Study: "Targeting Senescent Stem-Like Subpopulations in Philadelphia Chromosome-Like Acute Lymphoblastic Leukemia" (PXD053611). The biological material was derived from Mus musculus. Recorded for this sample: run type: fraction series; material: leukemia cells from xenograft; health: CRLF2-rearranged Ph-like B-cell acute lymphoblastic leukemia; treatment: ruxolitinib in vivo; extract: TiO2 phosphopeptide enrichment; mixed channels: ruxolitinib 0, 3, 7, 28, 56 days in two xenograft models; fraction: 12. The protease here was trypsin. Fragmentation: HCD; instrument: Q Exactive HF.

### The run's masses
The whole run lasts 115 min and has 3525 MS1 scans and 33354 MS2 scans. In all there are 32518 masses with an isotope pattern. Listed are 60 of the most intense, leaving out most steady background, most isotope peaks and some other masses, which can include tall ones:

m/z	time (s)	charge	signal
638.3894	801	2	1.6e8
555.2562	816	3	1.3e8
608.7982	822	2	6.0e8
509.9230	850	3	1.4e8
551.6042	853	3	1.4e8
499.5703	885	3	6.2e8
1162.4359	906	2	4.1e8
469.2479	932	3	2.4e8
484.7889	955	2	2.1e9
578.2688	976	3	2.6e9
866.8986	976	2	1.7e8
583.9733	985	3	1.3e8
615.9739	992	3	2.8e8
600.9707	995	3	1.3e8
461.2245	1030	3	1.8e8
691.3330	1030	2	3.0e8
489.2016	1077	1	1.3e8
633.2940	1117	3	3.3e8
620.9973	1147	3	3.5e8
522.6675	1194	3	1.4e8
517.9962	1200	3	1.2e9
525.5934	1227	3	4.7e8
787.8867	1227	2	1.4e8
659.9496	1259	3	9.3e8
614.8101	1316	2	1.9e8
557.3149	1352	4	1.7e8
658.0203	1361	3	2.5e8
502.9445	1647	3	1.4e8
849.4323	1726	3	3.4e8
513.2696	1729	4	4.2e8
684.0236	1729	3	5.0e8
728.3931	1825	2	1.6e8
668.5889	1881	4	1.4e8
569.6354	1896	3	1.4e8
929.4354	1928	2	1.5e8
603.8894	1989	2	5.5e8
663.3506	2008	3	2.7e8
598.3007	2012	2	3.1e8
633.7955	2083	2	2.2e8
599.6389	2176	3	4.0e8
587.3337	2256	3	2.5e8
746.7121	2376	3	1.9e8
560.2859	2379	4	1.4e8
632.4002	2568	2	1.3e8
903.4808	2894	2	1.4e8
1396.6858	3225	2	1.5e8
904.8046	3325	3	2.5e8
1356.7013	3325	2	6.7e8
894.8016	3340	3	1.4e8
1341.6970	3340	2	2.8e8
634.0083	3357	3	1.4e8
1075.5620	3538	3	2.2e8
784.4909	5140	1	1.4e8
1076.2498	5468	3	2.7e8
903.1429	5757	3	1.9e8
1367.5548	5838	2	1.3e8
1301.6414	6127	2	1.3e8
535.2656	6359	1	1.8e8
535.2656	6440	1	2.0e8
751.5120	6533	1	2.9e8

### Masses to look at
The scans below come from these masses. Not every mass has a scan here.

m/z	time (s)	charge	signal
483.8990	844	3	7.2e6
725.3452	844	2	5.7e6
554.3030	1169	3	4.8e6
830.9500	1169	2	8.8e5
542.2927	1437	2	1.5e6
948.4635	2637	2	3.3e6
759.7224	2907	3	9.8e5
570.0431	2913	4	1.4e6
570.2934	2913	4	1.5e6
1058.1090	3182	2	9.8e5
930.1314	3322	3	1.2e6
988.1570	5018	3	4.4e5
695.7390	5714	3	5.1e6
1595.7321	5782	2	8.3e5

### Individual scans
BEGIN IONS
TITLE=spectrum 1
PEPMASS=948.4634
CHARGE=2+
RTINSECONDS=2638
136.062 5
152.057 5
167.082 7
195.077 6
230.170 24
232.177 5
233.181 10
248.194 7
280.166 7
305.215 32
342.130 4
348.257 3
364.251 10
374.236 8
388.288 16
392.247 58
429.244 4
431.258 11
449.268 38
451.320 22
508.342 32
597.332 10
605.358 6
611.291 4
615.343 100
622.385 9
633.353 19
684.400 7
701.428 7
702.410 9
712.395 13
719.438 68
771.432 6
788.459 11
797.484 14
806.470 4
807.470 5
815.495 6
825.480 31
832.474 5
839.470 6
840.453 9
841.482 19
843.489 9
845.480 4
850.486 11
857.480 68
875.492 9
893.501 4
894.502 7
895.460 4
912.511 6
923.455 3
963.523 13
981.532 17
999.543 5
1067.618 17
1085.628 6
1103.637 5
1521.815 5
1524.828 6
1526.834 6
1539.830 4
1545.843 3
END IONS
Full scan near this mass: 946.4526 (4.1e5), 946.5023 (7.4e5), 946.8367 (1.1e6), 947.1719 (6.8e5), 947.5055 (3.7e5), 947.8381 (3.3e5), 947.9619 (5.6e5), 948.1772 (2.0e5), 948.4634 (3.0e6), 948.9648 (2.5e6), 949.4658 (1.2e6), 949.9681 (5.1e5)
Fragment annotation: 451.320: y1+, 508.342: y2+, 622.385: y3+, 719.438: y4+, 392.247: b1+, 449.268: b2+, 923.455: b6+, 605.358: y3-NH3+, 701.428: y4-H2O+, 702.410: y4-NH3+, 788.459: y5-H3PO4+, 875.492: y6-H3PO4+, 1085.628: y8-H3PO4+, 431.258: b2-H2O+, 615.343: b4-H3PO4+, 712.395: b5-H3PO4+, 825.480: b6-H3PO4+, 912.511: b7-H3PO4+, 364.251: a1+, 895.460: a6+, 305.215: intact tag
Putative peptide: (tmtpro)-SGPS(ph)PLSS(ph)PNGK(tmtpro) - 90%; alternatively (tmtpro)-SGPS(ph)PLS(ph)SPNGK(tmtpro) - 5%
The fragments leave the site open.

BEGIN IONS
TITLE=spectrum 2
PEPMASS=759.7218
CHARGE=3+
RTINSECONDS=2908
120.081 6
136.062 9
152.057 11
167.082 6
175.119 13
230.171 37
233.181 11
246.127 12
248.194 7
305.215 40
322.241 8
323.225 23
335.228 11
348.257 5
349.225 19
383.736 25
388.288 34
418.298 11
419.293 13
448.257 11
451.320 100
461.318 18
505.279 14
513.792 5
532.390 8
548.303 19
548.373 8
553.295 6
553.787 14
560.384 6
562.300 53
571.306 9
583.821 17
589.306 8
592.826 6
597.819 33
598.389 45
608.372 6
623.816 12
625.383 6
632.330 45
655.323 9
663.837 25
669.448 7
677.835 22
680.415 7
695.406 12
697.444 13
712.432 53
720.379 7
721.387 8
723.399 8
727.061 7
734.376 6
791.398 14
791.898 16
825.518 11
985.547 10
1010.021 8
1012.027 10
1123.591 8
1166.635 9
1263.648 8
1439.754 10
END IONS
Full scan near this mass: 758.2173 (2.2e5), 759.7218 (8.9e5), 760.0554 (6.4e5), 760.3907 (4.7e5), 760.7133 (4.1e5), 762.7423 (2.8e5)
Fragment annotation: 451.320: y1+, 598.389: y2+, 712.432: y3+, 825.518: y4+, 985.547: y5+, 461.318: b1+, 560.384: b2+, 697.444: b3+, 349.225: b3++, 695.406: y3-NH3+, 680.415: b3-NH3+, 383.736: b4-H3PO4++, 448.257: b5-H3PO4++, 505.279: b6-H3PO4++, 1123.591: b7-H3PO4+, 562.300: b7-H3PO4++, 597.819: b8-H3PO4++, 677.835: b9-H3PO4++, 734.376: b10-H3PO4++, 791.398: b11-H3PO4++, 532.390: a2+, 669.448: a3+, 727.061: parent-H3PO4+++, 120.081: imm. F, 305.215: intact tag, 791.898: b11-H3PO4++ 13C
Putative peptide: (tmtpro)-RVHS(ph)ENNAC(cam)INFK(tmtpro) - 99%

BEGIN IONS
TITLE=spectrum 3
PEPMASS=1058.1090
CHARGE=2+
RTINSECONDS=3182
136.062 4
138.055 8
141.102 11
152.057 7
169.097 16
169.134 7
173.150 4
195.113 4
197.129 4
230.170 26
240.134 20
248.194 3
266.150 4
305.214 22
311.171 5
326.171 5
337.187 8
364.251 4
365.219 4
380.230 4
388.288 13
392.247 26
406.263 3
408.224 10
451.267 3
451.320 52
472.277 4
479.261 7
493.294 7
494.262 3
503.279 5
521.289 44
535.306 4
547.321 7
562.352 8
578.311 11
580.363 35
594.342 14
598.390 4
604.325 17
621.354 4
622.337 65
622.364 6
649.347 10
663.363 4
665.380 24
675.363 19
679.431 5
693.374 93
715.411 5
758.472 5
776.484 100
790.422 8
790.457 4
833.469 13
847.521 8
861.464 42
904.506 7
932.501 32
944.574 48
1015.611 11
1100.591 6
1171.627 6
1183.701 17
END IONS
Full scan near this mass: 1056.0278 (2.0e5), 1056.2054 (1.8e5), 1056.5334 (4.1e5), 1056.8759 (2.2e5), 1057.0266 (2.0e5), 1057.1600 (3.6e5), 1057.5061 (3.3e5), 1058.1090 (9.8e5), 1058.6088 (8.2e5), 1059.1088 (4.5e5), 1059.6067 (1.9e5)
Fragment annotation: 451.320: y1+, 580.363: y2+, 679.431: y3+, 776.484: y4+, 847.521: y5+, 944.574: y6+, 1015.611: y7+, 1183.701: y9+, 392.247: b1+, 521.289: b2+, 622.337: b3+, 693.374: b4+, 790.422: b5+, 861.464: b6+, 932.501: b7+, 1100.591: b9+, 1171.627: b10+, 562.352: y2-H2O+, 758.472: y4-H2O+, 503.279: b2-H2O+, 604.325: b3-H2O+, 675.363: b4-H2O+, 364.251: a1+, 493.294: a2+, 594.342: a3+, 665.380: a4+, 833.469: a6+, 904.506: a7+, 141.102: internal AP-CO, 169.097: internal AP, 169.134: internal PV-CO, 197.129: internal PV, 240.134: internal APA, 266.150: internal PAP, 311.171: internal APAA, 326.171: internal PVE, 337.187: internal PAAP, 365.219: internal PAPV, 408.224: internal PAAPA, 479.261: internal PAAPAA, 494.262: internal PAPVE, 305.214: intact tag
Putative peptide: (tmtpro)-SETAPAAPAAPAPVEK(tmtpro) - 90%

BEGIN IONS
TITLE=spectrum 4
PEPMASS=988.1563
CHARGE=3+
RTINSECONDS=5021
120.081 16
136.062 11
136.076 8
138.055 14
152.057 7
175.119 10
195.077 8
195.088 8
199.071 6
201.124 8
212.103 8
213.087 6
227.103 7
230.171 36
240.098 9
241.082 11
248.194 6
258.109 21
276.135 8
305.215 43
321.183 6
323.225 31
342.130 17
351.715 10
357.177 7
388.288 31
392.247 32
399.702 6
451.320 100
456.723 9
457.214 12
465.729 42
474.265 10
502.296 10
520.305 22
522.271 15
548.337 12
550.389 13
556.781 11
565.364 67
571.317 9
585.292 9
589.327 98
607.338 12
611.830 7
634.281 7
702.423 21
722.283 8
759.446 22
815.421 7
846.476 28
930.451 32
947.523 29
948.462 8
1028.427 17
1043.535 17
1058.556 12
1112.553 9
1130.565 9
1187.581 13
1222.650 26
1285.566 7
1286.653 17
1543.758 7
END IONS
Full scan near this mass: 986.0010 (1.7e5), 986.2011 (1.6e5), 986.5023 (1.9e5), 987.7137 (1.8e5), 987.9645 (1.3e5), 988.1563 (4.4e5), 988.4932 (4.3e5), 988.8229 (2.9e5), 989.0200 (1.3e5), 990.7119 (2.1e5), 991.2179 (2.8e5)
Fragment annotation: 451.320: y1+, 565.364: y2+, 702.423: y3+, 351.715: y3++, 759.446: y4+, 846.476: y5+, 947.523: y6+, 474.265: y6++, 1222.650: y8+, 611.830: y8++, 392.247: b1+, 520.305: b2+, 1028.427: b6+, 1285.566: b9+, 548.337: y2-NH3+, 1058.556: y7-NH3+, 502.296: b2-H2O+, 589.327: b3-H3PO4+, 815.421: b5-H3PO4+, 930.451: b6-H3PO4+, 1043.535: b7-H3PO4+, 1130.565: b8-H3PO4+, 1187.581: b9-H3PO4+, 1286.653: b10-H3PO4+, 1543.758: b12-H3PO4+, 195.088: internal GH, 201.124: internal LS, 227.103: internal PE, 240.098: internal QE-H2O, 258.109: internal QE, 276.135: internal FQ, 342.130: internal PED, 357.177: internal VQE, 120.081: imm. F, 305.215: intact tag
Putative peptide: (tmtpro)-SQS(ph)PEDLSGVQEVFQTSGHNK(tmtpro) - 99%

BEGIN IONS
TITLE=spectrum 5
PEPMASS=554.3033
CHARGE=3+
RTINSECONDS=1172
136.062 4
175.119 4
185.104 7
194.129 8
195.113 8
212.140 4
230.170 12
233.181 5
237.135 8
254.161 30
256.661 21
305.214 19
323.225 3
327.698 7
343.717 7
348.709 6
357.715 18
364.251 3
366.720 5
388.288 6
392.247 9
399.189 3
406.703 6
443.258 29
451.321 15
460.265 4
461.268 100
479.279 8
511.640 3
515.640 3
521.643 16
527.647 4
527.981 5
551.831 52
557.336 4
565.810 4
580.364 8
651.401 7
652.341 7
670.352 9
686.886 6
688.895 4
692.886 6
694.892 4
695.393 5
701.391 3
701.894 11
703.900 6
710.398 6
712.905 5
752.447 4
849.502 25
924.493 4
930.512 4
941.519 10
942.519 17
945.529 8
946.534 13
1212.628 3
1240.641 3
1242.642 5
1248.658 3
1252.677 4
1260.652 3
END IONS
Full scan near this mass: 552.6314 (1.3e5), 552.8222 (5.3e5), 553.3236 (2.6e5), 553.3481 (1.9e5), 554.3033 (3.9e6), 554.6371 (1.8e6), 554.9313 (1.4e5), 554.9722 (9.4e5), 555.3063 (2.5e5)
Fragment annotation: 451.321: y1+, 580.364: y2+, 651.401: y3+, 752.447: y4+, 849.502: y5+, 551.831: y7++, 392.247: b1+, 406.703: b4++, 461.268: b2-H3PO4+, 357.715: b4-H3PO4++, 364.251: a1+, 521.643: parent-H3PO4+++, 254.161: internal PR, 399.189: internal PTAE, 652.341: internal PRPTAE, 305.214: intact tag
Putative peptide: (tmtpro)-SS(ph)PRPTAEK(tmtpro) - 99%

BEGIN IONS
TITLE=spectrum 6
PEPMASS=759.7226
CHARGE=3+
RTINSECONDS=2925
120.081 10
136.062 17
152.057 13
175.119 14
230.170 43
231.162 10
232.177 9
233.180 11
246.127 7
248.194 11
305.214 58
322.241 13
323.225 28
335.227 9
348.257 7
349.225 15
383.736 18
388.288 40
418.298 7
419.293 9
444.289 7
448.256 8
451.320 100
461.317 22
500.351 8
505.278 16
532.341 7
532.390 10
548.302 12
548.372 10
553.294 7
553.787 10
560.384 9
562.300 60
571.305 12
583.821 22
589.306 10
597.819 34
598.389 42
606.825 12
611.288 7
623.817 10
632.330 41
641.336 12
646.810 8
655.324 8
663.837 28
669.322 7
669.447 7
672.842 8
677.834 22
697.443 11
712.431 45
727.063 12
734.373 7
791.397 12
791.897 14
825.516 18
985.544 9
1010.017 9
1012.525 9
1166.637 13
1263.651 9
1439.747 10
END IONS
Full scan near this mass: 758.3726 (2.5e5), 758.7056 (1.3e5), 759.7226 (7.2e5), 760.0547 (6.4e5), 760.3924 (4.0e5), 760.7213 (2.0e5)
The same precursor as scan 2 and at about the same time. The peaks in common include scan 2's b2+, b3+, b3++, y1+, y2+, y3+, y4+ and y5+.
Fragment annotation: 451.320: y1+, 598.389: y2+, 712.431: y3+, 825.516: y4+, 985.544: y5+, 461.317: b1+, 231.162: b1++, 560.384: b2+, 697.443: b3+, 349.225: b3++, 611.288: b7++, 646.810: b8++, 383.736: b4-H3PO4++, 448.256: b5-H3PO4++, 505.278: b6-H3PO4++, 562.300: b7-H3PO4++, 597.819: b8-H3PO4++, 677.834: b9-H3PO4++, 734.373: b10-H3PO4++, 791.397: b11-H3PO4++, 532.390: a2+, 669.447: a3+, 727.063: parent-H3PO4+++, 120.081: imm. F, 305.214: intact tag, 791.897: b11-H3PO4++ 13C
Putative peptide: (tmtpro)-RVHS(ph)ENNAC(cam)INFK(tmtpro) - 99%

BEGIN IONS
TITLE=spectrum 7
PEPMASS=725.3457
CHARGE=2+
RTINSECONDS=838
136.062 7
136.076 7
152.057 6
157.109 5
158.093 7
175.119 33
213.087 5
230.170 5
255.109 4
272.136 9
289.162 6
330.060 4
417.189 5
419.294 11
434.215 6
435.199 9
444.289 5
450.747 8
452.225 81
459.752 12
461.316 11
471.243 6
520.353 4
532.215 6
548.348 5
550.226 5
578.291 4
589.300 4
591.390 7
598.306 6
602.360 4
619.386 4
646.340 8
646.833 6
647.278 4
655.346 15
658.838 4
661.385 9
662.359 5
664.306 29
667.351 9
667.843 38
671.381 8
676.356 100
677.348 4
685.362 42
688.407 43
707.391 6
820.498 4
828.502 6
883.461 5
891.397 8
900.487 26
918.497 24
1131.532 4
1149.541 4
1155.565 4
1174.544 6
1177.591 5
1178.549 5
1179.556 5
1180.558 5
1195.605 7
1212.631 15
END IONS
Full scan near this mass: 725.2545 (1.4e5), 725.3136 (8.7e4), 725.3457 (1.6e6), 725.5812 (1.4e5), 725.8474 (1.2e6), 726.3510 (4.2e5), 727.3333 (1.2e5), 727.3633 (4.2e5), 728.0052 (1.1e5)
Fragment annotation: 175.119: y1+, 289.162: y2+, 452.225: y3+, 664.306: y5+, 461.316: b1+, 548.348: b2+, 619.386: b3+, 157.109: y1-H2O+, 158.093: y1-NH3+, 272.136: y2-NH3+, 434.215: y3-H2O+, 435.199: y3-NH3+, 550.226: y4-NH3+, 647.278: y5-NH3+, 891.397: y8-H3PO4+, 602.360: b3-NH3+, 688.407: b4-H3PO4+, 900.487: b6-H3PO4+, 450.747: b6-H3PO4++, 1177.591: b8-H3PO4+, 589.300: b8-H3PO4++, 520.353: a2+, 591.390: a3+, 676.356: parent-H3PO4++, 213.087: internal PD, 136.076: imm. Y
Putative peptide: (tmtpro)-RSAS(ph)PDYNR - 99%

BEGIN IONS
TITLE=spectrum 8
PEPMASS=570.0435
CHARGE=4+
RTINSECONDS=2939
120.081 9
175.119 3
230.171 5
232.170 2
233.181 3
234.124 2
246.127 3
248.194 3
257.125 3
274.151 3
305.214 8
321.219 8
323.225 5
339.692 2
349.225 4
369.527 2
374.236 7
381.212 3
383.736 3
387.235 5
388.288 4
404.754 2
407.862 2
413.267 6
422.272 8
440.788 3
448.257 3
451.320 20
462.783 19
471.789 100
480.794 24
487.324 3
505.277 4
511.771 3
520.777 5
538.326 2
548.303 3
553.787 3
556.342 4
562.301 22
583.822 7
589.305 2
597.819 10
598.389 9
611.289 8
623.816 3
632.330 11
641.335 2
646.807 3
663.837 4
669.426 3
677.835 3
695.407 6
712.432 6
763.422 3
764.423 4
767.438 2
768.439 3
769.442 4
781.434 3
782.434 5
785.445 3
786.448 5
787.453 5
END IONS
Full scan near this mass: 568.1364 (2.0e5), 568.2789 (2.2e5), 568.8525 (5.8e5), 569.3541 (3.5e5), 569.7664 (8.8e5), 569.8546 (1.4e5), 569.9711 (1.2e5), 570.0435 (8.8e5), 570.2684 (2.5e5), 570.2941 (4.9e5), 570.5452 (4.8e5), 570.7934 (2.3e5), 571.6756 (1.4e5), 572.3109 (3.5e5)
The same neutral mass as scan 6, in a different charge state and at about the same time. Shared peaks include scan 6's b3++, b7++, b8++, y1+, y2+ and y3+.
Fragment annotation: 451.320: y1+, 598.389: y2+, 712.432: y3+, 349.225: b3++, 611.289: b7++, 407.862: b7+++, 646.807: b8++, 695.407: y3-NH3+, 383.736: b4-H3PO4++, 448.257: b5-H3PO4++, 505.277: b6-H3PO4++, 562.301: b7-H3PO4++, 597.819: b8-H3PO4++, 677.835: b9-H3PO4++, 120.081: imm. F, 305.214: intact tag
Putative peptide: (tmtpro)-RVHS(ph)ENNAC(cam)INFK(tmtpro) - 99%

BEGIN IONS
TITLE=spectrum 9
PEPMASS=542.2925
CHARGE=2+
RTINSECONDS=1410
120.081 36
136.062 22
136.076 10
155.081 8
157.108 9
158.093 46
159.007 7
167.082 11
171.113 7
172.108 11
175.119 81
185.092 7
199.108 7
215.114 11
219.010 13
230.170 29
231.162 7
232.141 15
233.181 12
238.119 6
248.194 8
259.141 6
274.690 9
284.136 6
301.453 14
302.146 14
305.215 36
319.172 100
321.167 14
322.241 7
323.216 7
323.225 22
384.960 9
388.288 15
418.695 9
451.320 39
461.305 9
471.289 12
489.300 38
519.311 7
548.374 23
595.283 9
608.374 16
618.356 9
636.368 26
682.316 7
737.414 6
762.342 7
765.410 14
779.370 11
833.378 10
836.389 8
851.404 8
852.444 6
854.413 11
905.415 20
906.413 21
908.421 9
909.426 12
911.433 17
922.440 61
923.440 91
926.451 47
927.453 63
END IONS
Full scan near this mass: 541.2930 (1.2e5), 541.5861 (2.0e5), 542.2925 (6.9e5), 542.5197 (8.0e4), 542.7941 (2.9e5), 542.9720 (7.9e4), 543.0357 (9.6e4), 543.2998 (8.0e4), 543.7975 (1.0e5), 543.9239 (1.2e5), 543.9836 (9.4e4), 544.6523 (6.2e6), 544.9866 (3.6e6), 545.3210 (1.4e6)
Fragment annotation: 175.119: y1+, 232.141: y2+, 319.172: y3+, 595.283: y5+, 682.316: y6+, 489.300: b2+, 636.368: b3+, 765.410: b4+, 852.444: b5+, 157.108: y1-H2O+, 158.093: y1-NH3+, 215.114: y2-NH3+, 302.146: y3-NH3+, 471.289: b2-H2O+, 618.356: b3-H2O+, 461.305: a2+, 608.374: a3+, 737.414: a4+, 120.081: imm. F, 305.215: intact tag
Putative peptide: (tmtpro)-PSFESGR - 99%

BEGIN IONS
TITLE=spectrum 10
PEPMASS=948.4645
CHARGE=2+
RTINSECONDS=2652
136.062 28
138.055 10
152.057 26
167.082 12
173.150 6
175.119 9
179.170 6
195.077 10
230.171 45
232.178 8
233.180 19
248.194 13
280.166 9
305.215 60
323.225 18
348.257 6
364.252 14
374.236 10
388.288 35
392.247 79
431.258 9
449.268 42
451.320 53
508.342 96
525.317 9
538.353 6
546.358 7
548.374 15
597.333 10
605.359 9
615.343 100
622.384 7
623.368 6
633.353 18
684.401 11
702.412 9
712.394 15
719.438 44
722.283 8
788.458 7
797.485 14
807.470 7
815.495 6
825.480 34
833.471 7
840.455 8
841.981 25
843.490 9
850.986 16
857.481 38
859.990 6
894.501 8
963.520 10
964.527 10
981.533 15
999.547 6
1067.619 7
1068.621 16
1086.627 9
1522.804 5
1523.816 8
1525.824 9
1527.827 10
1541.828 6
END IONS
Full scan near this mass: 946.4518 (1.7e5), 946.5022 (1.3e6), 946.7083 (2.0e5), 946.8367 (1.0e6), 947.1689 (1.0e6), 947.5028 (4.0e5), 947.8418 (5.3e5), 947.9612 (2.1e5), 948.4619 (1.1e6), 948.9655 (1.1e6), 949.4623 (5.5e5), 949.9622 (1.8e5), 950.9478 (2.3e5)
The same precursor as scan 1 and at about the same time. A modification may sit on another residue here, which would move the fragments between the two sites. Shared peaks include scan 1's b1+, b2+, y1+, y2+, y3+ and y4+.
Fragment annotation: 451.320: y1+, 508.342: y2+, 622.384: y3+, 719.438: y4+, 392.247: b1+, 449.268: b2+, 633.353: b4+, 843.490: b6+, 605.359: y3-NH3+, 702.412: y4-NH3+, 788.458: y5-H3PO4+, 431.258: b2-H2O+, 615.343: b4-H2O+, 712.394: b5-H2O+, 825.480: b6-H2O+, 364.252: a1+, 815.495: a6+, 305.215: intact tag
Putative peptide: (tmtpro)-SGPSPLS(ph)S(ph)PNGK(tmtpro) - 98%

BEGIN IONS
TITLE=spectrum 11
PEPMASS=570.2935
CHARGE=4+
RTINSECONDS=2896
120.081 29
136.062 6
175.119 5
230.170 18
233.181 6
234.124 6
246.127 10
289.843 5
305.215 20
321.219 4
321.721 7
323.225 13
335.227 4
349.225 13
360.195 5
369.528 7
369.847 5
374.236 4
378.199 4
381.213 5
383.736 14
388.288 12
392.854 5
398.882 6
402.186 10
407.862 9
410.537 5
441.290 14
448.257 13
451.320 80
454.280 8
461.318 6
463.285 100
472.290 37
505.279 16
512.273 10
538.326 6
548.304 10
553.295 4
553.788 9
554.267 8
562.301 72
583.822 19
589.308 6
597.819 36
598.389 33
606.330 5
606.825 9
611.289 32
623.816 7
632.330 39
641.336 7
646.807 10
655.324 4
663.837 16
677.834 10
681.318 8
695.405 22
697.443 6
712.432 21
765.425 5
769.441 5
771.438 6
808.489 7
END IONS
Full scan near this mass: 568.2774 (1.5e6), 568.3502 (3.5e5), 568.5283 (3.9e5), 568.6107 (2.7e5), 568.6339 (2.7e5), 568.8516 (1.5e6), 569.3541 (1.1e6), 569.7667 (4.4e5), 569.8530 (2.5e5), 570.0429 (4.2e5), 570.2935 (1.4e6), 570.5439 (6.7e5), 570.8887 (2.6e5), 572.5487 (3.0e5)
Fragment annotation: 451.320: y1+, 598.389: y2+, 712.432: y3+, 461.318: b1+, 697.443: b3+, 349.225: b3++, 554.267: b6++, 369.847: b6+++, 611.289: b7++, 407.862: b7+++, 646.807: b8++, 695.405: y3-NH3+, 808.489: y4-NH3+, 383.736: b4-H3PO4++, 448.257: b5-H3PO4++, 505.279: b6-H3PO4++, 562.301: b7-H3PO4++, 597.819: b8-H3PO4++, 677.834: b9-H3PO4++, 120.081: imm. F, 305.215: intact tag
Putative peptide: (tmtpro)-RVHS(ph)ENNAC(cam)INFK(tmtpro) isolated at M+1 - 99%

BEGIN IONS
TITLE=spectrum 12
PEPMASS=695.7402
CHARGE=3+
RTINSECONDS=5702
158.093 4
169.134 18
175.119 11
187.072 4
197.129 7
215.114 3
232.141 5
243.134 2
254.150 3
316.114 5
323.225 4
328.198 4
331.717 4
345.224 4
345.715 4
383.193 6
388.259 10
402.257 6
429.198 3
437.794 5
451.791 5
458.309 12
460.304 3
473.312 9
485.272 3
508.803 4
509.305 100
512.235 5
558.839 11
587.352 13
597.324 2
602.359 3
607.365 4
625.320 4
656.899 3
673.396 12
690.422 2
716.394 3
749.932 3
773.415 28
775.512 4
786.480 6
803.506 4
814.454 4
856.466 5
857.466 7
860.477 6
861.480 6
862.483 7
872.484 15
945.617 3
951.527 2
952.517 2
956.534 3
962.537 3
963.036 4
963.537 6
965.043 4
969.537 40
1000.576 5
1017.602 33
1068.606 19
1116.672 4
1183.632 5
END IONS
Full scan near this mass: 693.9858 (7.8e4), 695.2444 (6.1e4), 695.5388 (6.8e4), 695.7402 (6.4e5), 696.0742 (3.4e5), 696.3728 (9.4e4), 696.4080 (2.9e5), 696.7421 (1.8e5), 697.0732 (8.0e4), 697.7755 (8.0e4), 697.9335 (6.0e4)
Fragment annotation: 175.119: y1+, 232.141: y2+, 345.224: y3+, 458.309: y4+, 587.352: y5+, 716.394: y6+, 773.415: y7+, 872.484: y8+, 969.537: y9+, 485.272: y9++, 1068.606: y10+, 1183.632: y11+, 690.422: b4+, 345.715: b4++, 803.506: b5+, 402.257: b5++, 451.791: b6++, 1017.602: b7+, 509.305: b7++, 1116.672: b8+, 558.839: b8++, 607.365: b9++, 656.899: b10++, 749.932: b12++, 814.454: b13++, 158.093: y1-NH3+, 215.114: y2-NH3+, 328.198: y3-NH3+, 951.527: y9-H2O+, 952.517: y9-NH3+, 602.359: b3-NH3+, 673.396: b4-NH3+, 786.480: b5-NH3+, 1000.576: b7-NH3+, 862.483: b14-NH3++, 775.512: a5+, 169.134: internal VP-CO, 187.072: internal GE, 197.129: internal VP, 243.134: internal EL, 254.150: internal PVG, 316.114: internal GEE, 383.193: internal PVGE, 429.198: internal GEEL, 512.235: internal PVGEE, 625.320: internal PVGEEL
Putative peptide: (tmtpro)-RTGAIVDVPVGEELLGR - 99%

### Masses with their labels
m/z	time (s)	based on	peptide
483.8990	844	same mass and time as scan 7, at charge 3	(tmtpro)-RSAS(ph)PDYNR
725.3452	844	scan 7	(tmtpro)-RSAS(ph)PDYNR
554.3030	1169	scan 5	(tmtpro)-SS(ph)PRPTAEK(tmtpro)
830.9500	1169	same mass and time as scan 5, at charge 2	(tmtpro)-SS(ph)PRPTAEK(tmtpro)
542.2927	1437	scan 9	(tmtpro)-PSFESGR
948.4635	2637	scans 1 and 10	(tmtpro)-SGPSPLS(ph)S(ph)PNGK(tmtpro)
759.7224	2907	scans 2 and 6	(tmtpro)-RVHS(ph)ENNAC(cam)INFK(tmtpro)
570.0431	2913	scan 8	(tmtpro)-RVHS(ph)ENNAC(cam)INFK(tmtpro)
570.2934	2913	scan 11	(tmtpro)-RVHS(ph)ENNAC(cam)INFK(tmtpro) isolated at M+1
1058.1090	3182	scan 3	(tmtpro)-SETAPAAPAAPAPVEK(tmtpro)
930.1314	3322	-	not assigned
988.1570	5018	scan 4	(tmtpro)-SQS(ph)PEDLSGVQEVFQTSGHNK(tmtpro)
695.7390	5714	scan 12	(tmtpro)-RTGAIVDVPVGEELLGR
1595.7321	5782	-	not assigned